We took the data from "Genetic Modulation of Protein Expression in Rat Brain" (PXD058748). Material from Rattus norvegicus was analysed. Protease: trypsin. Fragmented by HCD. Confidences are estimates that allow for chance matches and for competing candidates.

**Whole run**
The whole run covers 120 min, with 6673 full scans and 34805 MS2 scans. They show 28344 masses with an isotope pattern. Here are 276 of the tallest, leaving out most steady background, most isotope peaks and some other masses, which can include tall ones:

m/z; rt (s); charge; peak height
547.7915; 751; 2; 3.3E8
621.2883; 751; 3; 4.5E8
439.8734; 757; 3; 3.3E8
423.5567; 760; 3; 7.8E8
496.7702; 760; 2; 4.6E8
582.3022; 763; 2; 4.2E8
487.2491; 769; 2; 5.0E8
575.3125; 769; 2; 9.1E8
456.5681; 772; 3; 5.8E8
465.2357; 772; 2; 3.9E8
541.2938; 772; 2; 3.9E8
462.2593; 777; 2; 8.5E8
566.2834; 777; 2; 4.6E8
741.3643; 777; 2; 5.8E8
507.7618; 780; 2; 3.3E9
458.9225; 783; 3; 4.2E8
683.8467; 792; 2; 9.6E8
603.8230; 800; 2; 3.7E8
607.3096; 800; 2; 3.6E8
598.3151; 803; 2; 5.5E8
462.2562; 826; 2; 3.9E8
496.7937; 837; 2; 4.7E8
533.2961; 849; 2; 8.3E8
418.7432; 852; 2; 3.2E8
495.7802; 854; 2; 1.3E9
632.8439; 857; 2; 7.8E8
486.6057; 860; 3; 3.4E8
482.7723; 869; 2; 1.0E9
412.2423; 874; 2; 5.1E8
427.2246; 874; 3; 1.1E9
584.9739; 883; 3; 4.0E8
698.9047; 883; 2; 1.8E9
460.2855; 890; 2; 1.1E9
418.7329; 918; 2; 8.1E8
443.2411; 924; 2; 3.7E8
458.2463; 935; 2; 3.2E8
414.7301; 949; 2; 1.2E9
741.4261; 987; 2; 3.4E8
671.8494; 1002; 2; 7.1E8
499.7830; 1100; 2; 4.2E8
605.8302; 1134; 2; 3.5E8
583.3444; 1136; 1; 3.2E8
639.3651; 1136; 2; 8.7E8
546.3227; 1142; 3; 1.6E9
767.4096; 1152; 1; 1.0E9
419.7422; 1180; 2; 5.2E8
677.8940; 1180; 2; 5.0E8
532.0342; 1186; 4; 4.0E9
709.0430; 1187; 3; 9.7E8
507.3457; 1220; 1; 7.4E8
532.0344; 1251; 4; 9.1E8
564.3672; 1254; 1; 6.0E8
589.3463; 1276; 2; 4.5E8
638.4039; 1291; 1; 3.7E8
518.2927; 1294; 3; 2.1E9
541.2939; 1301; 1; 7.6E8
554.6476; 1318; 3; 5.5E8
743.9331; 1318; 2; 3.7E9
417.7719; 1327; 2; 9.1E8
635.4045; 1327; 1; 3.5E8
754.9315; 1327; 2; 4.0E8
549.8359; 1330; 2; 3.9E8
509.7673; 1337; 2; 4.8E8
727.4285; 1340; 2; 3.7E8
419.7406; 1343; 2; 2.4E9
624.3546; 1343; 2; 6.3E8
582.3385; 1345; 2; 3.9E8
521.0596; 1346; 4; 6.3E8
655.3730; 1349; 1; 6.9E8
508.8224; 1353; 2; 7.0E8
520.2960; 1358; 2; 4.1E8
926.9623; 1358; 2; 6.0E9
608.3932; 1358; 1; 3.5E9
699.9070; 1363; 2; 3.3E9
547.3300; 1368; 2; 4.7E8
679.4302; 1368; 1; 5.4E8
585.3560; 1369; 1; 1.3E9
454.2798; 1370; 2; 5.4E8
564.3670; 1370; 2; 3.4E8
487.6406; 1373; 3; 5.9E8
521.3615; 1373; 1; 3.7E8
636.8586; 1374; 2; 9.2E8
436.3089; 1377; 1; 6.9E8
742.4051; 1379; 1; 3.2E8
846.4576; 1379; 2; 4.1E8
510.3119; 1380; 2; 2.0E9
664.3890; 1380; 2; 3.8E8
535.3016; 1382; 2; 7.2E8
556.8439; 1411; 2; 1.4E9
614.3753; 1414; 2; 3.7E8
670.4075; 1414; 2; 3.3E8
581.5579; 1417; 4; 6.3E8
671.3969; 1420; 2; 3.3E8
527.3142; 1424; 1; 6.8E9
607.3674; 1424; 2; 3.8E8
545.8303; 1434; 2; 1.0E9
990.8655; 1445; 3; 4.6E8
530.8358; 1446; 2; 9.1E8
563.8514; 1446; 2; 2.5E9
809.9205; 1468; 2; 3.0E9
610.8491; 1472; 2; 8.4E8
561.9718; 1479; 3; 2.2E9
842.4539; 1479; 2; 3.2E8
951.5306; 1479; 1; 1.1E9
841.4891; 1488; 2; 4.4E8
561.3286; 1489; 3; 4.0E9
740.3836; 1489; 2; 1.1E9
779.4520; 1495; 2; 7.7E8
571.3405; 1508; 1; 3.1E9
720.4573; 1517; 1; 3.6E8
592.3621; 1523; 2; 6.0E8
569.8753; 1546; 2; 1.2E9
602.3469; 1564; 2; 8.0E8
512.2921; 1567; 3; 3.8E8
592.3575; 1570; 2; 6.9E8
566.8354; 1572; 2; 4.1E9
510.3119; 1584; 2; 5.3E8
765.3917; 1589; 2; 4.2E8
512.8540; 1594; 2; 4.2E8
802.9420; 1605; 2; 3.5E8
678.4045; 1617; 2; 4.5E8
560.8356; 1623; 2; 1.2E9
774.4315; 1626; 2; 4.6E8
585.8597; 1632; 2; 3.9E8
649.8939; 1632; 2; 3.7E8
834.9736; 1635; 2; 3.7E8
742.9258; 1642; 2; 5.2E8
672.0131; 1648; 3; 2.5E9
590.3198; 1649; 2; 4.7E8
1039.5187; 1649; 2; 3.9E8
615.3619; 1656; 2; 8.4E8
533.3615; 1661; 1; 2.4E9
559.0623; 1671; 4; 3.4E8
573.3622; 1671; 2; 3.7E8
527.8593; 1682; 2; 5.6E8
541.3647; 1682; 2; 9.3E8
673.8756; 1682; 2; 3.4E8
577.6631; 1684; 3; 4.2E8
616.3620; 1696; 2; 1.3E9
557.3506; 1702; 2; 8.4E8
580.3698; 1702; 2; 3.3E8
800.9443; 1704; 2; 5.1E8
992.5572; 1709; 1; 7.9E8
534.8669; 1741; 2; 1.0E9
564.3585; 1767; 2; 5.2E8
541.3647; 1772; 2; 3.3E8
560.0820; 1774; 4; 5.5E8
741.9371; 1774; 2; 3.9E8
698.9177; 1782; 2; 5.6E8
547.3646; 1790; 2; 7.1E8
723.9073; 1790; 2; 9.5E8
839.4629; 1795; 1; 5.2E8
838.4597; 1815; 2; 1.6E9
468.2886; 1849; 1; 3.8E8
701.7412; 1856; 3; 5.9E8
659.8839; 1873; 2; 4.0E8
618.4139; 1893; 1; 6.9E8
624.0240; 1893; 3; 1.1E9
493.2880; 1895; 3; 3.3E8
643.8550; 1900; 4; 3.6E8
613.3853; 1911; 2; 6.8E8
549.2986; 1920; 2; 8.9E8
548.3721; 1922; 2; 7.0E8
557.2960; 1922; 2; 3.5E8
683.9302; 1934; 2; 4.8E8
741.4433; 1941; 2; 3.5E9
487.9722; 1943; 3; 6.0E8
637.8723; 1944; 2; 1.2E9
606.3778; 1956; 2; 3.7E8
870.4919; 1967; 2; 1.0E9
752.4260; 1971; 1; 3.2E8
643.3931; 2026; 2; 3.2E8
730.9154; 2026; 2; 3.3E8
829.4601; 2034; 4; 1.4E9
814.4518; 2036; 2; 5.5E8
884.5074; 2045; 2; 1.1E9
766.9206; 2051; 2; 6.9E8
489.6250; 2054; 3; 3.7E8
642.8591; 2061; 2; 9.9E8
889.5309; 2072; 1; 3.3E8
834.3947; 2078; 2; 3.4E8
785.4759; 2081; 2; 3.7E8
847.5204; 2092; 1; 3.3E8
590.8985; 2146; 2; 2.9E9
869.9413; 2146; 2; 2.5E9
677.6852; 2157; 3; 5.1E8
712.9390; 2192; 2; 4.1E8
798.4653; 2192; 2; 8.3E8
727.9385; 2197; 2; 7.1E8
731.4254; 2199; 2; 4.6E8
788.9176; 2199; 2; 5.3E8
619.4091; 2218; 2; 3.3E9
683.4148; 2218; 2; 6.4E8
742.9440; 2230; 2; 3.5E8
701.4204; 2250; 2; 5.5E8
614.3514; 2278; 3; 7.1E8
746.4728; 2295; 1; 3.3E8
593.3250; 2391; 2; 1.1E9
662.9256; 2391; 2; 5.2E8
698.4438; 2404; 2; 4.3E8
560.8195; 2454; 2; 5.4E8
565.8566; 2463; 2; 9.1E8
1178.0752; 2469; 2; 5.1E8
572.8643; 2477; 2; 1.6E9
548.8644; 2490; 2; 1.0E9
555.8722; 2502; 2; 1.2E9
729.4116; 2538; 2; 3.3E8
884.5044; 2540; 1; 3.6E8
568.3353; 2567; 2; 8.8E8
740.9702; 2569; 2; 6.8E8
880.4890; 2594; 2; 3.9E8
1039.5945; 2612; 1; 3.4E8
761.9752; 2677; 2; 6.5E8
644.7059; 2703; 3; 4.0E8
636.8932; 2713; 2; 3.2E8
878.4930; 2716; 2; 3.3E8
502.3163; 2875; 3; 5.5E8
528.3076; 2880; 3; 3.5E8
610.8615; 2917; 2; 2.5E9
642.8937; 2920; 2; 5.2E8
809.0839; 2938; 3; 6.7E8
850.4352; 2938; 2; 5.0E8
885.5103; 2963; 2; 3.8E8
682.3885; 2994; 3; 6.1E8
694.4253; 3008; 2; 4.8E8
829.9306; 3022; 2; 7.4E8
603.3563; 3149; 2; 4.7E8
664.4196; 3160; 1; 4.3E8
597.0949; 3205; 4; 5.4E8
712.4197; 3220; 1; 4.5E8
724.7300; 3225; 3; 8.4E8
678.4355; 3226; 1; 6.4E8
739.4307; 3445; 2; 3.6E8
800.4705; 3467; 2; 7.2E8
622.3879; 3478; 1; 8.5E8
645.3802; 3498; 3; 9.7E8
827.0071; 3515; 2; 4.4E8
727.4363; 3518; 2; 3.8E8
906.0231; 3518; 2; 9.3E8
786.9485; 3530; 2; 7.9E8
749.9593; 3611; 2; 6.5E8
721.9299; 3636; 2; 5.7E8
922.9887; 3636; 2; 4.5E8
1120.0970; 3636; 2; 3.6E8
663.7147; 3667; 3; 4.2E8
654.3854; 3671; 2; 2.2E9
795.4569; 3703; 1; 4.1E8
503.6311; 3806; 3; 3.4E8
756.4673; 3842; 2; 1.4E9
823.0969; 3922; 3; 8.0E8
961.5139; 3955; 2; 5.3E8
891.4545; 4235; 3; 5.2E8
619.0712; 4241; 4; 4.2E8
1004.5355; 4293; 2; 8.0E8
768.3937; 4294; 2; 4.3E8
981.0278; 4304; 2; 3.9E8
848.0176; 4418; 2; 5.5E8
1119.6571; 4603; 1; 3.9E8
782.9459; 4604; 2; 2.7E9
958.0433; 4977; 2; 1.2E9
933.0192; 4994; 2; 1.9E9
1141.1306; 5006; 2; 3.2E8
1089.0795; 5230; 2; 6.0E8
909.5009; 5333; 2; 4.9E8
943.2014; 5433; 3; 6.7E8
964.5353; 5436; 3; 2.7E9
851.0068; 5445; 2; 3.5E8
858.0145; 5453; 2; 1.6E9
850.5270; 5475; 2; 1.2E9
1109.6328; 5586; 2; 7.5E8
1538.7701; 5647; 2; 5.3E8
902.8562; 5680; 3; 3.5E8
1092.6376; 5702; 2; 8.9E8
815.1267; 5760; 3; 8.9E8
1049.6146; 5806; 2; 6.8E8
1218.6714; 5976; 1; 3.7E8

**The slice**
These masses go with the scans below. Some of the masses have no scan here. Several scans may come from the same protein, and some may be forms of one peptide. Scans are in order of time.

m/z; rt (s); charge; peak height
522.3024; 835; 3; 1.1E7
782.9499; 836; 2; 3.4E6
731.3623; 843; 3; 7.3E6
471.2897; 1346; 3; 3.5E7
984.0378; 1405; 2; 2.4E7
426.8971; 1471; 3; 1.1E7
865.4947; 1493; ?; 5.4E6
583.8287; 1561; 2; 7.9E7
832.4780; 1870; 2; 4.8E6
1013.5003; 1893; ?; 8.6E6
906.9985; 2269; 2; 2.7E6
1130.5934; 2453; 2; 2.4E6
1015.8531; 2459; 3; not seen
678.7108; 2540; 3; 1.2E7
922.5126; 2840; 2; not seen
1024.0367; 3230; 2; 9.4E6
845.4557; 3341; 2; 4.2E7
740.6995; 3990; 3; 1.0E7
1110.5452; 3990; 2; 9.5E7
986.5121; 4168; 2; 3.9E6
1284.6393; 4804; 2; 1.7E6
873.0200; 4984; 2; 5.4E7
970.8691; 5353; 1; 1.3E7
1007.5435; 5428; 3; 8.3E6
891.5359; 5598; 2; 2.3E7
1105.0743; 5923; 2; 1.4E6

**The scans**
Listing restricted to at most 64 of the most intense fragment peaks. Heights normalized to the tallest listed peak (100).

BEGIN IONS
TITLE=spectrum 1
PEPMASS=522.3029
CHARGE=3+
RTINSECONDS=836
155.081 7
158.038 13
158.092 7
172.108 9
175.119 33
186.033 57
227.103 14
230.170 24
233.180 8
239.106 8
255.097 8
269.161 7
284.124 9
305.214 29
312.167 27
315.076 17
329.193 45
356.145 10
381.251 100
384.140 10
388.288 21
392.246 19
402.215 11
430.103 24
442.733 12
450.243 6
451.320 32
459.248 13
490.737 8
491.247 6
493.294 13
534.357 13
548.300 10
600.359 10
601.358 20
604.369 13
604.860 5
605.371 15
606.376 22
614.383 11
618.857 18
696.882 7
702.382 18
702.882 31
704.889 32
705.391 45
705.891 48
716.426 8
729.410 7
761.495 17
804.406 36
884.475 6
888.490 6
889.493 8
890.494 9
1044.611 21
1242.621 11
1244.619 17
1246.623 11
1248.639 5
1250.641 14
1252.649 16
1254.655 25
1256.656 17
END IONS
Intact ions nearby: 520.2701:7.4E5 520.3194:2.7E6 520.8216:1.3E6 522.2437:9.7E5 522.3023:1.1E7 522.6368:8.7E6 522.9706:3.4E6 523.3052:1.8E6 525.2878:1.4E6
Assigned peaks: y(1) +R = 175.119, y(3) +PG = 329.193, y(4) +K[+304.2071] = 761.495, y(4) 2+ = 381.251, y(7) +PAD = 1044.611, b(1) +[+304.2071]-S = 392.246, b(5) = 804.406, b(6) 2+ +K[+304.2071] = 618.857, y(1)-NH3 = 158.092, y(3)-NH3 = 312.167, a(2) = 493.294, int(PAD) = 284.124, int(PADK[+304.2071]) = 716.426, tag ion = 305.214
First choice: [+304.2071]-SEPADK[+304.2071]PGR 0.99

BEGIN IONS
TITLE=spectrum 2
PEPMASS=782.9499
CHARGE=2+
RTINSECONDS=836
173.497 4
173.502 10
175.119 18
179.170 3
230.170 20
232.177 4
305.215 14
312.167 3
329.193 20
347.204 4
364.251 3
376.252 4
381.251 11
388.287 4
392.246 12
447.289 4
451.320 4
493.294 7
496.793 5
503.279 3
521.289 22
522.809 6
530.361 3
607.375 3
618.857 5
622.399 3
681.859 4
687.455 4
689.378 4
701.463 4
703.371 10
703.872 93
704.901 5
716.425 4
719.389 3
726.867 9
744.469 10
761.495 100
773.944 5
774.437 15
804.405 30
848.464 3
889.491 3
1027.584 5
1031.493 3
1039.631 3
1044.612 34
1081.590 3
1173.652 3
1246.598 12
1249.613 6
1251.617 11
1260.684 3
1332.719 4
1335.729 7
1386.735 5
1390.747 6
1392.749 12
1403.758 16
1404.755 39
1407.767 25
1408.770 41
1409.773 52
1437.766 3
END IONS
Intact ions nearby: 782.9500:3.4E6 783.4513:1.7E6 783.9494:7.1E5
The same neutral mass as scan 1, in a different charge state and at about the same time. Recurring here: scan 1's b(1), b(5), b(6) 2+, y(1), y(3), y(4), y(4) 2+ and y(7).
Assigned peaks: y(1) +R = 175.119, y(3) +PG = 329.193, y(4) +K[+304.2071] = 761.495, y(4) 2+ = 381.251, y(7) +PAD = 1044.612, y(7) 2+ = 522.809, y(8) +E = 1173.652, b(1) +[+304.2071]-S = 392.246, b(2) +E = 521.289, b(4) +PA = 689.378, b(5) +D = 804.405, b(6) 2+ +K[+304.2071] = 618.857, y(3)-NH3 = 312.167, y(4)-NH3 = 744.469, y(7)-NH3 = 1027.584, b(2)-H2O = 503.279, a(1) = 364.251, a(2) = 493.294, p-H2O 2+ = 773.944, p-NH3 2+ = 774.437, int(PADK[+304.2071]) = 716.425, tag ion = 305.215
First choice: [+304.2071]-SEPADK[+304.2071]PGR 0.99

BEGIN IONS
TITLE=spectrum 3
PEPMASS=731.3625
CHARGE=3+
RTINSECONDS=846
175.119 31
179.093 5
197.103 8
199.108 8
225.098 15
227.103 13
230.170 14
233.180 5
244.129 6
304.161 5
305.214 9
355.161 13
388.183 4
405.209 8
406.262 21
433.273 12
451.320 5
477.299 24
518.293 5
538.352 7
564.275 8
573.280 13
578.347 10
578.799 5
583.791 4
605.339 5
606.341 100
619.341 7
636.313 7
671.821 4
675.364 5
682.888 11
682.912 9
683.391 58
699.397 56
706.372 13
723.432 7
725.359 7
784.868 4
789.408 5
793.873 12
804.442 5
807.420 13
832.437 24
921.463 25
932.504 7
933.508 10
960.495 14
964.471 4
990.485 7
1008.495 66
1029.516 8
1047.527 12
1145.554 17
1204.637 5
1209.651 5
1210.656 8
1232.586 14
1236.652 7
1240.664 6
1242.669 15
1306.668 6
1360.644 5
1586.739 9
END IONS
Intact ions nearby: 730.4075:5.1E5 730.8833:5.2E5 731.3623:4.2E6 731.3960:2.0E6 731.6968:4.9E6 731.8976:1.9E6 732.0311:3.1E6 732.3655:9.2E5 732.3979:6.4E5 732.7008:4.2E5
Assigned peaks: y(1) +R = 175.119, y(2) +E = 304.161, y(3) +T = 405.209, y(4) +L = 518.293, y(5) +T = 619.341, y(6) +S = 706.372, y(7) +T = 807.420, y(8) +N = 921.463, y(9) +S = 1008.495, y(10) +H = 1145.554, y(10) 2+ = 573.280, y(11) +S = 1232.586, y(12) +Q = 1360.644, y(14) +PE = 1586.739, y(14) 2+ = 793.873, b(1) +[+304.2071]-T = 406.262, b(2) +A = 477.299, b(3) +E = 606.341, b(5) +PE = 832.437, b(6) +Q = 960.495, b(7) +S = 1047.527, b(9) 2+ +HS = 636.313, y(3)-NH3 = 388.183, y(7)-H2O = 789.408, y(9)-H2O = 990.485, y(10)-H2O 2+ = 564.275, y(12)-H2O 2+ = 671.821, y(14)-H2O 2+ = 784.868, b(7)-H2O = 1029.516, b(8)-H2O 2+ = 583.791, a(3) = 578.347, a(5) = 804.442, a(6) = 932.504, p-H2O 3+ = 725.359, int(SH-CO) = 197.103, int(EP-CO) = 199.108, int(SH) = 225.098, int(EP) = 227.103, int(PEQ) = 355.161, tag ion = 305.214
First choice: [+304.2071]-TAEPEQSHSNTSTLTER 0.99

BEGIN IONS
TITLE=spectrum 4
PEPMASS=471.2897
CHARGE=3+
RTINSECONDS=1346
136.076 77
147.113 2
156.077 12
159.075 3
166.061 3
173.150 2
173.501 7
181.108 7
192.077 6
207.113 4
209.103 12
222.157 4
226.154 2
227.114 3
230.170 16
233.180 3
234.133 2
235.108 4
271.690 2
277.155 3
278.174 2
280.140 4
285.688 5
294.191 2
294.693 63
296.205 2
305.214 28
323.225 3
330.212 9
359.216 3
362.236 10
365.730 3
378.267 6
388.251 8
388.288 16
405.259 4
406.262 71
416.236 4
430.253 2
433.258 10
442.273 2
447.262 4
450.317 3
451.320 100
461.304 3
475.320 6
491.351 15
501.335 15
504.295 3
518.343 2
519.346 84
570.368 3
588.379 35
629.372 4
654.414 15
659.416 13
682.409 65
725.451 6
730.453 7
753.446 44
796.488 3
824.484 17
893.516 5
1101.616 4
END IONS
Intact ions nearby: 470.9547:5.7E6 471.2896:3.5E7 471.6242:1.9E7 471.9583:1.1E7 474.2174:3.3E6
Assigned peaks: y(1) +K[+304.2071] = 451.320, y(2) +H = 588.379, y(2) 2+ = 294.693, y(3) +A = 659.416, y(3) 2+ = 330.212, y(4) +A = 730.453, y(4) 2+ = 365.730, y(5) +Y = 893.516, y(5) 2+ = 447.262, b(1) +[+304.2071]-T = 406.262, b(2) +I = 519.346, b(3) +Y = 682.409, b(4) +A = 753.446, b(5) +A = 824.484, y(2)-H2O = 570.368, b(2)-H2O = 501.335, a(1) = 378.267, a(2) = 491.351, a(3) = 654.414, a(4) = 725.451, a(5) = 796.488, int(AH-CO) = 181.108, int(YA-CO) = 207.113, int(AH) = 209.103, int(YA) = 235.108, int(IY) = 277.155, int(AAH) = 280.140, immonium Y = 136.076, tag ion = 305.214
First choice: [+304.2071]-TIYAAHK[+304.2071] 0.99

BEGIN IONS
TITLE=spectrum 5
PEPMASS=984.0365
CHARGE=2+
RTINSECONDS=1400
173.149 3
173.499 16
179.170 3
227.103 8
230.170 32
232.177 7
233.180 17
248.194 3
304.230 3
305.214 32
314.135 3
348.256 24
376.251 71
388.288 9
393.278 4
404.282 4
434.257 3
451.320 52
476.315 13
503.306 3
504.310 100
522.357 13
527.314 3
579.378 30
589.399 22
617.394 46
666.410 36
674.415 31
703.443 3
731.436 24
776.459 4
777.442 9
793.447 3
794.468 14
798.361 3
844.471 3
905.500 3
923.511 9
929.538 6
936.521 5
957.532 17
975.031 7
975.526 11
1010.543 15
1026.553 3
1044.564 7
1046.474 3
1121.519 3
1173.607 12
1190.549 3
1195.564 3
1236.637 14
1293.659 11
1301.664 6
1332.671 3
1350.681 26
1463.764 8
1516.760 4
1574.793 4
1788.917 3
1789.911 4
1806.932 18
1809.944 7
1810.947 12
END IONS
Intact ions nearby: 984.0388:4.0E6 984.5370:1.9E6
Assigned peaks: y(1) +K[+304.2071] = 451.320, y(2) +A = 522.357, y(3) +G = 579.378, y(4) +S = 666.410, y(5) +Q = 794.468, y(6) +E = 923.511, y(7) +S = 1010.543, y(9) +PE = 1236.637, y(10) +G = 1293.659, y(11) +G = 1350.681, y(12) +I = 1463.764, b(1) +[+304.2071]-A = 376.251, b(2) +Q = 504.310, b(3) +I = 617.394, b(4) +G = 674.415, b(5) +G = 731.436, b(7) +PE = 957.532, b(8) +S = 1044.564, b(9) +E = 1173.607, b(10) +Q = 1301.664, b(13) +SGA = 1516.760, y(5)-H2O = 776.459, y(5)-NH3 = 777.442, y(6)-H2O = 905.500, y(11)-H2O = 1332.671, y(13)-NH3 = 1574.793, b(8)-H2O = 1026.553, a(1) = 348.256, a(2) = 476.315, a(3) = 589.399, a(5) = 703.443, a(7) = 929.538, p-H2O 2+ = 975.031, p-NH3 2+ = 975.526, int(PE) = 227.103, int(PES) = 314.135, tag ion = 305.214
First choice: [+304.2071]-AQIGGPESEQSGAK[+304.2071] 0.99

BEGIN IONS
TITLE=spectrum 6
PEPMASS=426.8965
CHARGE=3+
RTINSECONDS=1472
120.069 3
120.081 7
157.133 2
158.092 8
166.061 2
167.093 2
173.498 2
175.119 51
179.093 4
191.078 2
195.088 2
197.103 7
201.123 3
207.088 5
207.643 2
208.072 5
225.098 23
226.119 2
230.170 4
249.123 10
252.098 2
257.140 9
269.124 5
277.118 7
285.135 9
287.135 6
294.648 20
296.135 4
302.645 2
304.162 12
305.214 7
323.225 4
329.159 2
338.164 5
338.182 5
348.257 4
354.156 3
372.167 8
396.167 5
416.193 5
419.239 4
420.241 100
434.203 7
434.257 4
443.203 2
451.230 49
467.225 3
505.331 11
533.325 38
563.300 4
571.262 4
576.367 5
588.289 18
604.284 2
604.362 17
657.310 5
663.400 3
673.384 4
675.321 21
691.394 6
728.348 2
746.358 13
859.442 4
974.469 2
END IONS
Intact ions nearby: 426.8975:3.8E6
Assigned peaks: y(1) +R = 175.119, y(2) +E = 304.162, y(3) +F = 451.230, y(3) 2+ = 226.119, y(4) +H = 588.289, y(4) 2+ = 294.648, y(5) +S = 675.321, y(5) 2+ = 338.164, y(6) +A = 746.358, y(7) +L = 859.442, b(1) +[+304.2071]-D = 420.241, b(2) +L = 533.325, b(3) +A = 604.362, b(4) +S = 691.394, y(1)-NH3 = 158.092, y(2)-NH3 = 287.135, y(3)-NH3 = 434.203, y(4)-NH3 = 571.262, y(5)-H2O = 657.310, y(5)-H2O 2+ = 329.159, y(6)-H2O = 728.348, b(4)-H2O = 673.384, a(2) = 505.331, a(3) = 576.367, a(4) = 663.400, int(SH-CO) = 197.103, int(SH-H2O) = 207.088, int(SH) = 225.098, int(FE-CO) = 249.123, int(HF-CO) = 257.140, int(FE) = 277.118, int(HF) = 285.135, int(ASH) = 296.135, int(SHF-H2O) = 354.156, int(SHF) = 372.167, int(ASHF) = 443.203, immonium F = 120.081, tag ion = 305.214
First choice: [+304.2071]-DLASHFER 0.99

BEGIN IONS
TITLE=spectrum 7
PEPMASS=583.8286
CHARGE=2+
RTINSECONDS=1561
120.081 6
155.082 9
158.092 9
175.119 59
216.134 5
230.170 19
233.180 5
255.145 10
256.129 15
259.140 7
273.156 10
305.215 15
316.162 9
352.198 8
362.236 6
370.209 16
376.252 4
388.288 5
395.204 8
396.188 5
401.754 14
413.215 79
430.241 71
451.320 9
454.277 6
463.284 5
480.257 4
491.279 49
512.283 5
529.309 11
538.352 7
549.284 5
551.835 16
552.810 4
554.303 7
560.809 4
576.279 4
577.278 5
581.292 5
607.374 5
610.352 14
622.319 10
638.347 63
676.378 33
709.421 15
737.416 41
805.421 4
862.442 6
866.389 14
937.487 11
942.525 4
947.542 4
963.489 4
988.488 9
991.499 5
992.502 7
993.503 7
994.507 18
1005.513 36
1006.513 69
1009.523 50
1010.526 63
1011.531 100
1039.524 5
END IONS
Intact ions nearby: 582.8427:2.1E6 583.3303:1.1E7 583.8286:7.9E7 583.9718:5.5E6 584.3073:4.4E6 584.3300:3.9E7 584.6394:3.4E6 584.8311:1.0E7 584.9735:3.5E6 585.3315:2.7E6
Assigned peaks: y(1) +R = 175.119, y(4) +PGT = 430.241, y(5) +V = 529.309, y(6) +F = 676.378, y(7) +E = 805.421, b(1) +[+304.2071]-G = 362.236, b(2) +E = 491.279, b(3) +F = 638.347, b(4) +V = 737.416, y(1)-NH3 = 158.092, y(2)-NH3 = 259.140, y(3)-NH3 = 316.162, y(4)-NH3 = 413.215, y(5)-NH3 = 512.283, a(2) = 463.284, a(3) = 610.352, a(4) = 709.421, int(PG) = 155.082, int(PGT) = 256.129, immonium F = 120.081, tag ion = 305.215
First choice: [+304.2071]-GEFVPGTR 0.99

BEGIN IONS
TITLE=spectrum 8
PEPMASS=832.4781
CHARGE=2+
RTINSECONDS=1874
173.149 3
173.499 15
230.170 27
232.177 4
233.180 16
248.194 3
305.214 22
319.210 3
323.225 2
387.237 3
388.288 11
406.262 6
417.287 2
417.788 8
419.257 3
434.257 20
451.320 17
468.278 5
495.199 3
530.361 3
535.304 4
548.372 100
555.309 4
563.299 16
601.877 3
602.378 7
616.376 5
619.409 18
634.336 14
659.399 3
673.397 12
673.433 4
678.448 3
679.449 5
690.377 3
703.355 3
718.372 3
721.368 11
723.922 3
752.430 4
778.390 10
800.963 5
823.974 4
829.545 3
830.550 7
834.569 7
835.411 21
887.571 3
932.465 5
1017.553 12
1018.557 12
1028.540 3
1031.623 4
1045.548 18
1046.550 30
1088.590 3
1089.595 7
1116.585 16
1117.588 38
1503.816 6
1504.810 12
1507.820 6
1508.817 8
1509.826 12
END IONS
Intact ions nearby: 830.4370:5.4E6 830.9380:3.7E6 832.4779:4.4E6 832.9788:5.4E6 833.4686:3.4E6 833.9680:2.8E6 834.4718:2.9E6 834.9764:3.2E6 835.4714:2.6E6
Assigned peaks: y(1) +K[+304.2071] = 451.320, y(2) +P = 548.372, y(3) +A = 619.409, y(5) +PL = 829.545, b(1) +[+304.2071]-E = 434.257, b(2) +E = 563.299, b(3) +A = 634.336, b(4) +S = 721.368, b(5) +G = 778.390, b(6) +G = 835.411, b(7) +P = 932.465, b(8) +L = 1045.548, b(9) +A = 1116.585, y(2)-H2O = 530.361, y(3)-NH3 = 602.378, b(4)-H2O = 703.355, a(1) = 406.262, a(2) = 535.304, a(8) = 1017.553, a(9) = 1088.590, tag ion = 305.214, a(8) isotope = 1018.557
First choice: [+304.2071]-EEASGGPLAPK[+304.2071] 0.99

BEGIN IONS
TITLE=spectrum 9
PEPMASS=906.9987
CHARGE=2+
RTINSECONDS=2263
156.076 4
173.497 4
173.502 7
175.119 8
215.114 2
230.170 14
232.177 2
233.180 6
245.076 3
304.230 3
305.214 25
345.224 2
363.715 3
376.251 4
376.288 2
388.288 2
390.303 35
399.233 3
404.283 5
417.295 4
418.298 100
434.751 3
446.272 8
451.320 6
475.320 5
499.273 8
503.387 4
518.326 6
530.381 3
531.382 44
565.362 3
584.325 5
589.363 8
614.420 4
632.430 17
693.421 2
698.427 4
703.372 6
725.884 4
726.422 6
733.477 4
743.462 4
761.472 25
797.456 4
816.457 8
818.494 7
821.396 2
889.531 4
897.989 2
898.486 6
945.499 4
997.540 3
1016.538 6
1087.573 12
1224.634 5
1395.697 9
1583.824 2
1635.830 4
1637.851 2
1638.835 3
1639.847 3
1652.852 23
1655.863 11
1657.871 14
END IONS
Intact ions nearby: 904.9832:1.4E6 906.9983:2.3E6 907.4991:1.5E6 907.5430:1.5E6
Assigned peaks: y(1) +R = 175.119, y(3) +IG = 345.224, y(4) +T = 446.272, y(7) +GAE = 703.372, y(8) +I = 816.457, y(9) +E = 945.499, y(10) +A = 1016.538, y(11) +A = 1087.573, y(12) +H = 1224.634, y(14) +GN = 1395.697, b(1) +[+304.2071]-I = 418.298, b(2) +G = 475.320, b(3) +N = 589.363, b(4) +H = 726.422, b(5) +A = 797.456, b(7) +AE = 997.540, b(7) 2+ = 499.273, b(9) 2+ +IG = 584.325, y(2)-NH3 = 215.114, b(12)-H2O 2+ = 725.884, a(1) = 390.303, a(4) = 698.427, p-H2O 2+ = 897.989, p-NH3 2+ = 898.486, tag ion = 305.214
First choice: [+304.2071]-IGNHAAEIGAETIGR 0.99

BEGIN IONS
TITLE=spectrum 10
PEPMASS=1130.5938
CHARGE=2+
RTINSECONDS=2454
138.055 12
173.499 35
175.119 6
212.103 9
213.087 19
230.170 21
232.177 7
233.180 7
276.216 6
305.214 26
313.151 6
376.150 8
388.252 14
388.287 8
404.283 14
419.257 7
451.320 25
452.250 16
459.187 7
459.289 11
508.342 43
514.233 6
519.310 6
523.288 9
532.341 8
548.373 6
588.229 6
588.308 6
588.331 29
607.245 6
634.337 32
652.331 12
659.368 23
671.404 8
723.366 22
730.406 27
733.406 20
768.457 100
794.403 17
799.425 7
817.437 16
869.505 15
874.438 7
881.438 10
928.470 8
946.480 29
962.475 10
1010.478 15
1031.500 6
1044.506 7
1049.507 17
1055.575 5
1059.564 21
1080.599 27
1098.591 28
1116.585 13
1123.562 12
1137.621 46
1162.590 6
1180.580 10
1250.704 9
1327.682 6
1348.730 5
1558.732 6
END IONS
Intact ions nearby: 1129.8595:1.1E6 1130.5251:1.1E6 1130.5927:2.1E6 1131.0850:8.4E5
Assigned peaks: y(1) +K[+304.2071] = 451.320, y(2) +G = 508.342, y(3) +Y = 671.404, y(4) +P = 768.457, y(5) +T = 869.505, y(7) +PN = 1080.599, y(8) +G = 1137.621, y(9) +L = 1250.704, b(1) +[+304.2071]-M[+15.9949] = 452.250, b(2) +A = 523.288, b(3) +E = 652.331, b(4) +A = 723.366, b(5) +A = 794.403, b(6) +S = 881.438, b(7) +E = 1010.478, b(8) +L = 1123.562, b(9) +G = 1180.580, b(2)-CH4SO = 459.289, b(3)-CH4SO = 588.331, b(4)-CH4SO = 659.368, b(5)-CH4SO = 730.406, b(6)-CH4SO = 817.437, b(7)-CH4SO = 946.480, b(8)-CH4SO = 1059.564, b(9)-CH4SO = 1116.585, b(11)-CH4SO = 1327.682, p-CH4SO 2+ = 1098.591, int(PN) = 212.103, int(PNT) = 313.151, tag ion = 305.214
First choice: [+304.2071]-M[+15.9949]AEAASELGPNTPYGK[+304.2071] 0.99

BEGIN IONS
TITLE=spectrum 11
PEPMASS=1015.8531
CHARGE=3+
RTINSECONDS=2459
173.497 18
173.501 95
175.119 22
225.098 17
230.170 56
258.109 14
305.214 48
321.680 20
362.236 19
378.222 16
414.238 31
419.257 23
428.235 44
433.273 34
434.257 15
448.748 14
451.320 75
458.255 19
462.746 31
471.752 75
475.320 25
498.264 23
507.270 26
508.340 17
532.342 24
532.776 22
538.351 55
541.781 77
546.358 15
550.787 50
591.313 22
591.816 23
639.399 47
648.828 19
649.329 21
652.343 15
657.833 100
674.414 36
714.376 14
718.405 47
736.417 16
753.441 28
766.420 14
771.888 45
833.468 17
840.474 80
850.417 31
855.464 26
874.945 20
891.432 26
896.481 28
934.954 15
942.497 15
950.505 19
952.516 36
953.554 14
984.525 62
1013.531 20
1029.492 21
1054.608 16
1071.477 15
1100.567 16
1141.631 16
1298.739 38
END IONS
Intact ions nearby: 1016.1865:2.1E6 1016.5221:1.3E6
Assigned peaks: y(1) +K[+304.2071] = 451.320, y(2) +S = 538.351, y(3) +T = 639.399, y(4) +N = 753.441, y(5) +S = 840.474, y(6) +L = 953.554, y(7) +T = 1054.608, y(8) +S = 1141.631, b(1) +[+304.2071]-G = 362.236, b(2) +L = 475.320, b(4) +QD = 718.405, b(5) +H = 855.464, b(5) 2+ = 428.235, b(6) +S = 942.497, b(6) 2+ = 471.752, b(7) +A = 1013.531, b(7) 2+ = 507.270, b(8) +S = 1100.567, b(8) 2+ = 550.787, b(10) 2+ +VD = 657.833, b(11) 2+ +L = 714.376, b(12) 2+ +D = 771.888, y(4)-NH3 = 736.417, b(6)-H2O 2+ = 462.746, b(7)-H2O 2+ = 498.264, b(8)-H2O 2+ = 541.781, b(9)-H2O 2+ = 591.313, b(10)-H2O 2+ = 648.828, int(HS) = 225.098, tag ion = 305.214, b(9)-H2O 2+ isotope = 591.816, b(10)-H2O 2+ isotope = 649.329
First choice: [+304.2071]-GLQDHSASVDLDSSTSSTLSNTSK[+304.2071] 0.99

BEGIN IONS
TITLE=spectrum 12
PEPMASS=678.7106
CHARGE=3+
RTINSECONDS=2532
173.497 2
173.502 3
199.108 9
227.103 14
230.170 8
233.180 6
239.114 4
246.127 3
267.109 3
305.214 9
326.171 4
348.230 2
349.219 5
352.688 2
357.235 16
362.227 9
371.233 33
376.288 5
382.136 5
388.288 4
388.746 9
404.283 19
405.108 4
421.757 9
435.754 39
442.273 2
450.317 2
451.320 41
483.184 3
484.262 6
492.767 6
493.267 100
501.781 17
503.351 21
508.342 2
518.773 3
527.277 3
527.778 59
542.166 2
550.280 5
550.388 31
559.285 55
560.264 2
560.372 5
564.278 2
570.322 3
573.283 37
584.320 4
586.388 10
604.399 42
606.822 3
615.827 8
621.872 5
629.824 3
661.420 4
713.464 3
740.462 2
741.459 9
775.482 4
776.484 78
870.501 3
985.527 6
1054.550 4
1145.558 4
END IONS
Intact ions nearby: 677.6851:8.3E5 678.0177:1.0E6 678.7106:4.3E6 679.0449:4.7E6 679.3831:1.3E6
Assigned peaks: y(1) +K[+304.2071] = 451.320, y(2) +V = 550.388, y(4) +PE = 776.484, y(4) 2+ = 388.746, b(1) +[+304.2071]-V = 404.283, b(2) +V = 503.351, b(3) +T = 604.399, b(4) +H = 741.459, b(4) 2+ = 371.233, b(5) +E = 870.501, b(5) 2+ = 435.754, b(6) +D = 985.527, b(6) 2+ = 493.267, b(7) +C[+57.0215] = 1145.558, b(7) 2+ = 573.283, b(8) 2+ +I = 629.824, y(3)-H2O = 661.420, b(3)-H2O = 586.388, b(4)-H2O 2+ = 362.227, b(6)-H2O 2+ = 484.262, b(7)-H2O 2+ = 564.278, a(1) = 376.288, a(4) = 713.464, int(PE-CO) = 199.108, int(PE) = 227.103, int(TH) = 239.114, int(HE) = 267.109, int(PEV) = 326.171, int(HED) = 382.136, int(EDC[+57.0215]) = 405.108, int(THED) = 483.184, int(HEDC[+57.0215]) = 542.166, tag ion = 305.214
First choice: [+304.2071]-VVTHEDC[+57.0215]IPEVK[+304.2071] 0.99

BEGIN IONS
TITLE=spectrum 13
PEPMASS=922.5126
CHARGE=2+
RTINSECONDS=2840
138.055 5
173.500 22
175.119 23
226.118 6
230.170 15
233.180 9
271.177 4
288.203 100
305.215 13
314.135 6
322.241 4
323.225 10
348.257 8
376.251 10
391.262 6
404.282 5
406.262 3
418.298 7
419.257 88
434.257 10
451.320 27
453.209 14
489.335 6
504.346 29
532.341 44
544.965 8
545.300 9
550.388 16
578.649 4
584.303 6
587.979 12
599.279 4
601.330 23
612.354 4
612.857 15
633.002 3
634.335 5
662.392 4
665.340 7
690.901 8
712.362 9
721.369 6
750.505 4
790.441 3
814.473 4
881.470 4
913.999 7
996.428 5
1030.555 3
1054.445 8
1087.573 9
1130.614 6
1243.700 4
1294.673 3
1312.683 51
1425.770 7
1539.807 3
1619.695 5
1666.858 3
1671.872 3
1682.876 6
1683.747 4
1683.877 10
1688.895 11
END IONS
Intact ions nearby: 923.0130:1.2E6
Assigned peaks: y(1) +R = 175.119, y(2) +L = 288.203, y(5) +PTD = 601.330, y(9) = 1030.555, y(10) +G = 1087.573, y(12) +PQ = 1312.683, y(13) +I = 1425.770, b(1) +[+304.2071]-N = 419.257, b(2) +I = 532.341, b(5) +PQG = 814.473, b(8) +TSQ = 1130.614, b(9) +I = 1243.700, y(2)-NH3 = 271.177, y(5)-NH3 = 584.303, y(12)-H2O = 1294.673, b(12)-NH3 = 1539.807, a(1) = 391.262, a(2) = 504.346, p-NH3 2+ = 913.999, int(PQ) = 226.118, int(PTD) = 314.135, int(PQGTSQ) = 599.279, tag ion = 305.215
First choice: [+304.2071]-NIPQGTSQIPTDLR 0.99

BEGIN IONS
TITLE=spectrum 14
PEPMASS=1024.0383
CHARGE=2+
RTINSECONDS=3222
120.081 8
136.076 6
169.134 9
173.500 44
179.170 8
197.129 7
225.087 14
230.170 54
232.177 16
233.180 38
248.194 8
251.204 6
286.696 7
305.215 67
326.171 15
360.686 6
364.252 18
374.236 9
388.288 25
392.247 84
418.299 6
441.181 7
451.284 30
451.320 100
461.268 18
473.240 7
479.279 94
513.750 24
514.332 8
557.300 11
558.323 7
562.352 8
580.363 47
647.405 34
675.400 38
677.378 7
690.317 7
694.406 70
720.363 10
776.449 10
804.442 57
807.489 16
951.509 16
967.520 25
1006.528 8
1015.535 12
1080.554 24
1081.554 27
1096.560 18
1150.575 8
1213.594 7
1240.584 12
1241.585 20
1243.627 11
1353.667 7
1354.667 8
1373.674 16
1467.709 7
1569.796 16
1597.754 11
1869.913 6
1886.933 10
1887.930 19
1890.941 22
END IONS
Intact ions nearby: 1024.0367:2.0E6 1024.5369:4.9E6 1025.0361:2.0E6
Assigned peaks: y(1) +K[+304.2071] = 451.320, y(2) +E = 580.363, y(3) +N = 694.406, y(4) +I = 807.489, y(5) +C[+57.0215] = 967.520, y(6) +E = 1096.560, y(7) +F = 1243.627, b(1) +[+304.2071]-S = 392.247, b(2) +S = 479.279, b(4) +PV = 675.400, b(5) +E = 804.442, b(6) +F = 951.509, b(7) +E = 1080.554, b(8) +C[+57.0215] = 1240.584, b(9) +I = 1353.667, b(10) +N = 1467.709, y(2)-H2O = 562.352, y(3)-NH3 = 677.378, y(8)-H2O = 1354.667, b(2)-H2O = 461.268, b(3)-H2O = 558.323, a(1) = 364.252, a(2) = 451.284, a(4) = 647.405, a(5) = 776.449, int(PV-CO) = 169.134, int(PV) = 197.129, int(PVE) = 326.171, int(PVEF) = 473.240, immonium F = 120.081, tag ion = 305.215, b(7) isotope = 1081.554
First choice: [+304.2071]-SSPVEFEC[+57.0215]INEK[+304.2071] 0.99

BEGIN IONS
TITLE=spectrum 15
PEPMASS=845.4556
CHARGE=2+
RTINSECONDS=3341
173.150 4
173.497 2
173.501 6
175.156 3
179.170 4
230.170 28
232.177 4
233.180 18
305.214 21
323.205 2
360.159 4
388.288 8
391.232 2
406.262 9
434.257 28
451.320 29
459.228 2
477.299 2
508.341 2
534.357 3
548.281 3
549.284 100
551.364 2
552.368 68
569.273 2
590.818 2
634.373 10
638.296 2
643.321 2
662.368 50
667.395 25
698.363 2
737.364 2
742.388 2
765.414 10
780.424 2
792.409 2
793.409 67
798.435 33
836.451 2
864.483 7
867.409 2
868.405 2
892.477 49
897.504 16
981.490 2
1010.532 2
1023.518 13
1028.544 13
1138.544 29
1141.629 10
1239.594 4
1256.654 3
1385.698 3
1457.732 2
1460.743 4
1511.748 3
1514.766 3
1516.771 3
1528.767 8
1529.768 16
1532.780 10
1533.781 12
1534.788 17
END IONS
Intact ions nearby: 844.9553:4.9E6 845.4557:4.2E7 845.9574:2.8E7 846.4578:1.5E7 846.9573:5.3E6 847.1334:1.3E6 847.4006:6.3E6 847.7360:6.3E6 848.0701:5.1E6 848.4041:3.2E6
Assigned peaks: y(1) +K[+304.2071] = 451.320, y(2) +T = 552.368, y(3) +D = 667.395, y(4) +M = 798.435, y(5) +V = 897.504, y(6) +M = 1028.544, y(7) +I = 1141.629, y(8) +D = 1256.654, b(1) +[+304.2071]-E = 434.257, b(2) +D = 549.284, b(3) +I = 662.368, b(4) +M = 793.409, b(5) +V = 892.477, b(6) +M = 1023.518, b(7) +D = 1138.544, b(8) +T = 1239.594, y(2)-H2O = 534.357, y(4)-H2O = 780.424, y(6)-H2O = 1010.532, a(1) = 406.262, a(3) = 634.373, a(4) = 765.414, a(5) = 864.483, p-H2O 2+ = 836.451, int(DIM) = 360.159, int(DIMV) = 459.228, tag ion = 305.214
First choice: [+304.2071]-EDIMVMDTK[+304.2071] 0.99

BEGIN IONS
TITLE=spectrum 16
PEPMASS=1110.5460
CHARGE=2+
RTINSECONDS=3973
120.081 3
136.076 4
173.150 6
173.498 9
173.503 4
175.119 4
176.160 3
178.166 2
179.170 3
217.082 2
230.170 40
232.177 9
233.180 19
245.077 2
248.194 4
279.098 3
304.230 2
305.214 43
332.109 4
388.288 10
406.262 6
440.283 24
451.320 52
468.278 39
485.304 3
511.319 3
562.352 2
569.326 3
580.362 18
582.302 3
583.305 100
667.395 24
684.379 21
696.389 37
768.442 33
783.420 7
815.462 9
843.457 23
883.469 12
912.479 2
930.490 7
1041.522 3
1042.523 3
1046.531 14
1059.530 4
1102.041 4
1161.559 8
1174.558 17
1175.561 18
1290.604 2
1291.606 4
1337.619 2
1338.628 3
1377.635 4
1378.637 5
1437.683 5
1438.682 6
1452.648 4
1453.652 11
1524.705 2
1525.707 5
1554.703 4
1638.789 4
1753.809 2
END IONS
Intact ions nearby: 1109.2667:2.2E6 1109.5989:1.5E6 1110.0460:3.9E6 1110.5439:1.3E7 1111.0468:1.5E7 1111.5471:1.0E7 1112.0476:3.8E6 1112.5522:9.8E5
Assigned peaks: y(1) +K[+304.2071] = 451.320, y(2) +E = 580.362, y(3) +S = 667.395, y(4) +T = 768.442, y(5) +D = 883.469, y(6) +Y = 1046.531, y(7) +D = 1161.559, y(8) +E = 1290.604, y(9) +S = 1377.635, y(10) +F = 1524.705, b(1) +[+304.2071]-Y = 468.278, b(2) +D = 583.305, b(3) +L = 696.389, b(4) +F = 843.457, b(5) +S = 930.490, b(6) +E = 1059.530, b(7) +D = 1174.558, b(8) +Y = 1337.619, b(9) +D = 1452.648, y(2)-H2O = 562.352, b(5)-H2O = 912.479, b(6)-H2O = 1041.522, a(1) = 440.283, a(4) = 815.462, p-NH3 2+ = 1102.041, int(SE) = 217.082, int(ED) = 245.077, int(DY) = 279.098, int(SED) = 332.109, immonium F = 120.081, immonium Y = 136.076, tag ion = 305.214, b(6)-H2O isotope = 1042.523, b(7) isotope = 1175.561, b(8) isotope = 1338.628, y(9) isotope = 1378.637
First choice: [+304.2071]-YDLFSEDYDTSEK[+304.2071] 0.99

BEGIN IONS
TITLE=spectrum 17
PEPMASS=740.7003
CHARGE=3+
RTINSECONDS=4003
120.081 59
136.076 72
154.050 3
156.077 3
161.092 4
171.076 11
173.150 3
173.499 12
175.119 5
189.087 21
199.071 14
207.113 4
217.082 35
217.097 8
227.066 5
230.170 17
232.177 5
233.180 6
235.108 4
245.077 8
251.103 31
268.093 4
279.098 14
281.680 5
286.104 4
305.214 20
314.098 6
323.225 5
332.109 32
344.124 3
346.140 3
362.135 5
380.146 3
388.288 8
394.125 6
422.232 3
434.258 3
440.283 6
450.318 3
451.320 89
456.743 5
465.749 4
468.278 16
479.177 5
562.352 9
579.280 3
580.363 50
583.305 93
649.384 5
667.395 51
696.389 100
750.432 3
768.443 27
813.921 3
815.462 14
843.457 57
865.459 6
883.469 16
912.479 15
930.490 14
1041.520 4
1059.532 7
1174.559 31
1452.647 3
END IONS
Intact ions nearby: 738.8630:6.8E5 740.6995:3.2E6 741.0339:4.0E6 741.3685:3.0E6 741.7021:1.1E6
Same neutral mass as scan 16, in a different charge state. Shared peaks include scan 16's b(6), b(7), b(9), y(1), y(2), y(3), y(4) and y(5).
Assigned peaks: y(1) +K[+304.2071] = 451.320, y(2) +E = 580.363, y(3) +S = 667.395, y(4) +T = 768.443, y(5) +D = 883.469, b(1) +[+304.2071]-Y = 468.278, b(2) +D = 583.305, b(3) +L = 696.389, b(4) +F = 843.457, b(5) +S = 930.490, b(6) +E = 1059.532, b(7) +D = 1174.559, b(9) +YD = 1452.647, y(2)-H2O = 562.352, y(2)-H2O 2+ = 281.680, y(3)-H2O = 649.384, y(4)-H2O = 750.432, y(5)-H2O = 865.459, b(5)-H2O = 912.479, b(6)-H2O = 1041.520, a(1) = 440.283, a(4) = 815.462, int(TS-CO) = 161.092, int(TS-H2O) = 171.076, int(TS) = 189.087, int(SE-H2O) = 199.071, int(FS-CO) = 207.113, int(SE) = 217.082, int(FS-H2O) = 217.097, int(ED-H2O) = 227.066, int(FS) = 235.108, int(ED) = 245.077, int(DY-CO) = 251.103, int(DY) = 279.098, int(SED-H2O) = 314.098, int(SED) = 332.109, int(YDT-H2O) = 362.135, int(YDT) = 380.146, int(DYD) = 394.125, int(FSED) = 479.177, immonium F = 120.081, immonium Y = 136.076, tag ion = 305.214
First choice: [+304.2071]-YDLFSEDYDTSEK[+304.2071] 0.99

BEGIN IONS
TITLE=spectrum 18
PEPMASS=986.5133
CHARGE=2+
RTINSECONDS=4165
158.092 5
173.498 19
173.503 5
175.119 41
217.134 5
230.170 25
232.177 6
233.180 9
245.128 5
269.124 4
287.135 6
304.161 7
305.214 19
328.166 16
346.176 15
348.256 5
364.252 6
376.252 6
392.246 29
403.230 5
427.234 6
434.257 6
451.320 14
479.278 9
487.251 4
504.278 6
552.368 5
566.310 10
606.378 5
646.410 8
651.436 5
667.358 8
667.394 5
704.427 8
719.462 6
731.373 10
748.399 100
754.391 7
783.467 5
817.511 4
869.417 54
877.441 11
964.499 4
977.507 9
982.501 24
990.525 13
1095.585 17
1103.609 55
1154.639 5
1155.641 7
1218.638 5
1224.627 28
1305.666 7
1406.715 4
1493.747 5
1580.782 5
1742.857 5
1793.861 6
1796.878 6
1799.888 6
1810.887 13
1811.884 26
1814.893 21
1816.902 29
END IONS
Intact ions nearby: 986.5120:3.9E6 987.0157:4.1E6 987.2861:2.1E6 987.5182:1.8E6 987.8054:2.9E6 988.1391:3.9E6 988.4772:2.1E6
Assigned peaks: y(1) +R = 175.119, y(2) +E = 304.161, y(3) +V = 403.230, y(4) +T = 504.278, y(6) +PF = 748.399, y(7) +E = 877.441, y(8) +L = 990.525, y(9) +I = 1103.609, y(10) +D = 1218.638, y(11) +S = 1305.666, y(12) +T = 1406.715, y(13) +S = 1493.747, y(14) +S = 1580.782, b(1) +[+304.2071]-S = 392.246, b(2) +S = 479.278, b(3) +S = 566.310, b(4) +T = 667.358, b(5) +S = 754.391, b(6) +D = 869.417, b(7) +I = 982.501, b(8) +L = 1095.585, b(9) +E = 1224.627, y(1)-NH3 = 158.092, y(2)-NH3 = 287.135, y(4)-NH3 = 487.251, y(6)-NH3 = 731.373, b(7)-H2O = 964.499, a(1) = 364.252, p-H2O 2+ = 977.507, int(PF-CO) = 217.134, int(PF) = 245.128, int(PFT-H2O) = 328.166, int(PFT) = 346.176, tag ion = 305.214
First choice: [+304.2071]-SSSTSDILEPFTVER 0.99

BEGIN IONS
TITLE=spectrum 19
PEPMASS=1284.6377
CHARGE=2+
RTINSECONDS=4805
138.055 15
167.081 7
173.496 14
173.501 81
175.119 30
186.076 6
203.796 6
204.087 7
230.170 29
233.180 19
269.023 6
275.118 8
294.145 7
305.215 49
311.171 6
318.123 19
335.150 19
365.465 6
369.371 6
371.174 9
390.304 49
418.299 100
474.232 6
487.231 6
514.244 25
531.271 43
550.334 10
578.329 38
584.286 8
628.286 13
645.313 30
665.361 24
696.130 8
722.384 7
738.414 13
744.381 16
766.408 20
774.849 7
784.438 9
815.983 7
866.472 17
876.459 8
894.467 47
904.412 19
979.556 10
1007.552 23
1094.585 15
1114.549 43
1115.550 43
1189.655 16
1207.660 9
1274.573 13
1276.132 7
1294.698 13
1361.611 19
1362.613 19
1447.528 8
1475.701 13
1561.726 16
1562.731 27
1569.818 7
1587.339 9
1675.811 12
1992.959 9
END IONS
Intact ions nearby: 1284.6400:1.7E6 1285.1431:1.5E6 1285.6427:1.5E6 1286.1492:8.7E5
Assigned peaks: y(1) +R = 175.119, y(2) +C[+57.0215] = 335.150, y(4) +PV = 531.271, y(5) +N = 645.313, y(6) +V = 744.381, y(7) +C[+57.0215] = 904.412, y(9) +PL = 1114.549, y(10) +C[+57.0215] = 1274.573, y(11) +S = 1361.611, y(13) +SL = 1561.726, b(1) +[+304.2071]-L = 418.299, b(2) +C[+57.0215] = 578.329, b(3) +S = 665.361, b(4) +T = 766.408, b(5) +Q = 894.467, b(6) +L = 1007.552, b(7) +S = 1094.585, b(8) +L = 1207.660, b(9) +S = 1294.698, y(2)-NH3 = 318.123, y(4)-NH3 = 514.244, y(5)-NH3 = 628.286, b(5)-H2O = 876.459, b(8)-H2O = 1189.655, a(1) = 390.304, a(2) = 550.334, a(4) = 738.414, a(5) = 866.472, a(6) = 979.556, p-NH3 2+ = 1276.132, int(VNP) = 311.171, int(C[+57.0215]PL) = 371.174, int(LC[+57.0215]VN) = 487.231, int(PLC[+57.0215]VN) = 584.286, tag ion = 305.215, y(9) isotope = 1115.550, y(11) isotope = 1362.613, y(13) isotope = 1562.731
First choice: [+304.2071]-LC[+57.0215]STQLSLSC[+57.0215]PLC[+57.0215]VNPVC[+57.0215]R 0.99

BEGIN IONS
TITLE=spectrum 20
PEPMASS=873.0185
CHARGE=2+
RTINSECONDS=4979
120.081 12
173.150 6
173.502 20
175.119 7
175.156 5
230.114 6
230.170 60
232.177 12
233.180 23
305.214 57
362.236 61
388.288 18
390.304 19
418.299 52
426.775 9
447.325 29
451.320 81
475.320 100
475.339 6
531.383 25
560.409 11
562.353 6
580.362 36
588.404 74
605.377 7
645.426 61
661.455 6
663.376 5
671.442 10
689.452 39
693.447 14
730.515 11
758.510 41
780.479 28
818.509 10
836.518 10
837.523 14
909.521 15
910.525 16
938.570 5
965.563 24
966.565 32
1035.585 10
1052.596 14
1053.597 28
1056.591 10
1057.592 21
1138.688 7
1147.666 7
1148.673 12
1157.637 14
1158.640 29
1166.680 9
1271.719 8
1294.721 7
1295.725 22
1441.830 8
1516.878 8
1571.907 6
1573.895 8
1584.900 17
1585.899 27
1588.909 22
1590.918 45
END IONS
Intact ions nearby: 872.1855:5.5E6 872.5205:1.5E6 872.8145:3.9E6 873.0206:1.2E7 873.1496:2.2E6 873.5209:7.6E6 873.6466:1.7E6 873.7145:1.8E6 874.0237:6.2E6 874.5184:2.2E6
Assigned peaks: y(1) +K[+304.2071] = 451.320, y(2) +E = 580.362, y(3) +L = 693.447, y(4) +S = 780.479, y(5) +E = 909.521, y(6) +F = 1056.591, y(7) +T = 1157.637, b(1) +[+304.2071]-G = 362.236, b(2) +L = 475.320, b(3) +I = 588.404, b(4) +T = 689.452, b(5) +F = 836.518, b(6) +E = 965.563, b(7) +S = 1052.596, b(9) +LE = 1294.721, y(2)-H2O = 562.353, b(4)-H2O = 671.442, b(5)-H2O = 818.509, b(8)-H2O = 1147.666, a(2) = 447.325, a(3) = 560.409, a(4) = 661.455, immonium F = 120.081, tag ion = 305.214, y(5) isotope = 910.525
First choice: [+304.2071]-GLITFESLEK[+304.2071] 0.99

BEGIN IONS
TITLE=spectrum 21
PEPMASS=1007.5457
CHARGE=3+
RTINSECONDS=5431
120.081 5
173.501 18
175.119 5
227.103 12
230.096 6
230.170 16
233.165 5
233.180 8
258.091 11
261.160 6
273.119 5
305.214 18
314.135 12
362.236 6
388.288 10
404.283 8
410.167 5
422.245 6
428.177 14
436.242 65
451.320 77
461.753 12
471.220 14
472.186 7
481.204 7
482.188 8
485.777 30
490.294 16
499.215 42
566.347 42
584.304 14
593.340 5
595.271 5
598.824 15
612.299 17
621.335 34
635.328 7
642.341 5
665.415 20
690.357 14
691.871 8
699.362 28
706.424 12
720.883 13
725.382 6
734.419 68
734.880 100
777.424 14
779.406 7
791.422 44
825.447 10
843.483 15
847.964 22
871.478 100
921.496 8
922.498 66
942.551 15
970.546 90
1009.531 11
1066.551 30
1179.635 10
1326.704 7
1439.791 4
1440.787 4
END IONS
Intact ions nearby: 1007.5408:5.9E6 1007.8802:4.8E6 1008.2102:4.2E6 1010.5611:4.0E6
Assigned peaks: y(1) +K[+304.2071] = 451.320, y(2) +D = 566.347, y(3) +V = 665.415, y(4) +C[+57.0215] = 825.447, y(5) +P = 922.498, y(5) 2+ = 461.753, y(6) +S = 1009.531, y(7) +G = 1066.551, y(8) +L = 1179.635, y(9) +F = 1326.704, y(10) +L = 1439.791, b(1) +[+304.2071]-G = 362.236, b(2) +Q = 490.294, b(3) +M = 621.335, b(4) +I = 734.419, b(5) +H = 871.478, b(5) 2+ = 436.242, b(6) +V = 970.546, b(6) 2+ = 485.777, b(8) 2+ +PE = 598.824, b(9) 2+ +S = 642.341, b(10) 2+ +N = 699.362, b(11) 2+ +A = 734.880, b(12) 2+ +I = 791.422, b(13) 2+ +L = 847.964, b(14) 2+ +F = 921.496, b(10)-H2O 2+ = 690.357, a(3) = 593.340, a(4) = 706.424, a(5) = 843.483, a(6) = 942.551, int(PE) = 227.103, int(PC[+57.0215]-CO) = 230.096, int(LF-CO) = 233.165, int(PC[+57.0215]) = 258.091, int(LF) = 261.160, int(SNA) = 273.119, int(PES) = 314.135, int(PESN) = 428.177, int(PC[+57.0215]VD) = 472.186, int(PESNA) = 499.215, int(PESNAI) = 612.299, immonium F = 120.081, tag ion = 305.214, y(10) isotope = 1440.787
First choice: [+304.2071]-GQMIHVPESNAILFLGSPC[+57.0215]VDK[+304.2071] 0.99

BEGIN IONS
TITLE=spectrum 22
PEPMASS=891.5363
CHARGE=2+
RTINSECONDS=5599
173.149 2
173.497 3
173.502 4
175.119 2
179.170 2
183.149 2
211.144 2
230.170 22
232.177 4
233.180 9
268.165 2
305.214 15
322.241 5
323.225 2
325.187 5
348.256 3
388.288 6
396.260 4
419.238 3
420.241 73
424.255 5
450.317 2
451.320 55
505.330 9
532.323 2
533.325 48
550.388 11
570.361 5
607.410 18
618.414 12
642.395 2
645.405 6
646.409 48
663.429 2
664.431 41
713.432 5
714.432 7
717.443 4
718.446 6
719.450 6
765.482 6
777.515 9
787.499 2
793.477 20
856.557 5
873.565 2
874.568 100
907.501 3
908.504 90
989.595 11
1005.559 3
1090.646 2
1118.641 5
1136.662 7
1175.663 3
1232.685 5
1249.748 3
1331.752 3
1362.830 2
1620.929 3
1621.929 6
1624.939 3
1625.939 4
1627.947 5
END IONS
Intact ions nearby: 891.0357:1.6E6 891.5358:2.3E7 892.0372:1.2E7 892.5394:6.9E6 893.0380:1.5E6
Assigned peaks: y(1) +K[+304.2071] = 451.320, y(2) +V = 550.388, y(3) +G = 607.410, y(4) +G = 664.431, y(5) +L = 777.515, y(6) +P = 874.568, y(7) +D = 989.595, y(8) +F = 1136.662, y(9) +L = 1249.748, y(10) +L = 1362.830, b(1) +[+304.2071]-D = 420.241, b(2) +L = 533.325, b(3) +L = 646.409, b(4) +F = 793.477, b(5) +D = 908.504, b(6) +P = 1005.559, b(7) +L = 1118.641, b(8) +G = 1175.663, b(9) +G = 1232.685, b(10) +V = 1331.752, a(2) = 505.330, a(3) = 618.414, a(4) = 765.482, a(7) = 1090.646, int(PL-CO) = 183.149, int(PL) = 211.144, int(PLG) = 268.165, int(PLGG) = 325.187, int(PLGGV) = 424.255, tag ion = 305.214
First choice: [+304.2071]-DLLFDPLGGVK[+304.2071] 0.99

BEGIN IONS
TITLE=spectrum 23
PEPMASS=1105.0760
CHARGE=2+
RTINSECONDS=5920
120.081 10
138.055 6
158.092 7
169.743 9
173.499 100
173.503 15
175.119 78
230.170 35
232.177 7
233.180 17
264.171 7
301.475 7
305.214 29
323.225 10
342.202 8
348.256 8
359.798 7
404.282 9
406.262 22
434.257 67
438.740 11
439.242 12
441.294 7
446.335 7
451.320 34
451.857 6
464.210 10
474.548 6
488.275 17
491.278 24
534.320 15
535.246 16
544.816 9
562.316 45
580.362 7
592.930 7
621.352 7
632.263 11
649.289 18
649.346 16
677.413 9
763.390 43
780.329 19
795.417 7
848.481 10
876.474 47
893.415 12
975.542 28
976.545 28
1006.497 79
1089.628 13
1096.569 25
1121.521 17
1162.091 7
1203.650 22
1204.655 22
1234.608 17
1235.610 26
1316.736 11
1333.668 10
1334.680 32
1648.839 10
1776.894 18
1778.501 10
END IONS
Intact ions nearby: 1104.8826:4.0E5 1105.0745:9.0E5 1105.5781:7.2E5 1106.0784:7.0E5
Assigned peaks: y(1) +R = 175.119, y(4) +SSD = 464.210, y(5) +A = 535.246, y(6) +N = 649.289, y(7) +M = 780.329, y(8) +I = 893.415, y(9) +L = 1006.497, y(10) +D = 1121.521, y(11) +I = 1234.608, y(12) +V = 1333.668, b(1) +[+304.2071]-E = 434.257, b(2) +G = 491.278, b(3) +A = 562.316, b(4) +S = 649.346, b(5) +N = 763.390, b(6) +L = 876.474, b(7) +V = 975.542, b(9) +ID = 1203.650, b(10) +L = 1316.736, y(1)-NH3 = 158.092, y(6)-NH3 = 632.263, a(1) = 406.262, a(3) = 534.320, a(4) = 621.352, a(6) = 848.481, p-NH3 2+ = 1096.569, int(IDL) = 342.202, tag ion = 305.214, b(7) isotope = 976.545, b(9) isotope = 1204.655
First choice: [+304.2071]-EGASNLVIDLIMNASSDR 0.99

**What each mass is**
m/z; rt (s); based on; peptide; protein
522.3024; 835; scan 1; [+304.2071]-SEPADK[+304.2071]PGR; Map1s
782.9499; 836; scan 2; [+304.2071]-SEPADK[+304.2071]PGR; Map1s
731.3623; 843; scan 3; [+304.2071]-TAEPEQSHSNTSTLTER; Ralgapa1
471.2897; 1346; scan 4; [+304.2071]-TIYAAHK[+304.2071]; Synj1
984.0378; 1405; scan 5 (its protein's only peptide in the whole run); [+304.2071]-AQIGGPESEQSGAK[+304.2071]; Hspb1 (rests on one peptide)
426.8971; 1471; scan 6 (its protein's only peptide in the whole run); [+304.2071]-DLASHFER; Sorbs1 (rests on one peptide)
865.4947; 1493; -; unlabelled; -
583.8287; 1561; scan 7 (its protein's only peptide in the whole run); [+304.2071]-GEFVPGTR; Nova1 (rests on one peptide)
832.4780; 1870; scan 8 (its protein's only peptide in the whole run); [+304.2071]-EEASGGPLAPK[+304.2071]; Vasp (rests on one peptide)
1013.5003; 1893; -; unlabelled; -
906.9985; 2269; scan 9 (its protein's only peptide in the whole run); [+304.2071]-IGNHAAEIGAETIGR; Hba-a3 (rests on one peptide)
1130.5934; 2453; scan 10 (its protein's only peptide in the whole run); [+304.2071]-M[+15.9949]AEAASELGPNTPYGK[+304.2071]; Sh3glb2 (rests on one peptide)
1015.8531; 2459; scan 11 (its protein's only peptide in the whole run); [+304.2071]-GLQDHSASVDLDSSTSSTLSNTSK[+304.2071]; Tbc1d1 (rests on one peptide)
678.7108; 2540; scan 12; [+304.2071]-VVTHEDC[+57.0215]IPEVK[+304.2071]; Itpr1
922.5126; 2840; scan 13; [+304.2071]-NIPQGTSQIPTDLR; Gucy1a2
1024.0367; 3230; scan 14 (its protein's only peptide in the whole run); [+304.2071]-SSPVEFEC[+57.0215]INEK[+304.2071]; Cpne3 (rests on one peptide)
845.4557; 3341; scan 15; [+304.2071]-EDIMVMDTK[+304.2071]; Itpr1
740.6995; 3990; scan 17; [+304.2071]-YDLFSEDYDTSEK[+304.2071]; Synj1
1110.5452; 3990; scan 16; [+304.2071]-YDLFSEDYDTSEK[+304.2071]; Synj1
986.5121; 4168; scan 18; [+304.2071]-SSSTSDILEPFTVER; Ralgapa1
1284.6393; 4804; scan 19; [+304.2071]-LC[+57.0215]STQLSLSC[+57.0215]PLC[+57.0215]VNPVC[+57.0215]R; Fech
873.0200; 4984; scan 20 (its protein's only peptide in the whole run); [+304.2071]-GLITFESLEK[+304.2071]; Plgrkt (rests on one peptide)
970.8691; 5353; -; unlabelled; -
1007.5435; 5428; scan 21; [+304.2071]-GQMIHVPESNAILFLGSPC[+57.0215]VDK[+304.2071]; Gucy1a2
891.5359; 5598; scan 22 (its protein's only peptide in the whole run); [+304.2071]-DLLFDPLGGVK[+304.2071]; Zc3h7b (rests on one peptide)
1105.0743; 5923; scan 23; [+304.2071]-EGASNLVIDLIMNASSDR; Itpr1

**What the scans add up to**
- Scans 3 and 18: 2 peptides of Ral GTPase-activating protein subunit alpha-1 (Ralgapa1, O55007). These scans cover residues 360-376 and 794-808 of its 2035 residues.
- Scans 4, 16 and 17: 2 peptides of Synaptojanin-1 (Synj1, Q62910). These scans cover residues 191-197 and 786-798 of its 1574 residues.
- Scans 12, 15 and 23: 3 peptides of Inositol 1,4,5-trisphosphate-gated calcium channel ITPR1 (Itpr1, P29994). These scans cover residues 963-971, 1409-1420 and 1802-1819 of its 2750 residues.
- Scans 13 and 21: 2 peptides of Guanylate cyclase soluble subunit alpha-2 (Gucy1a2, Q9WVI4). These scans cover residues 302-315 and 406-427 of its 730 residues.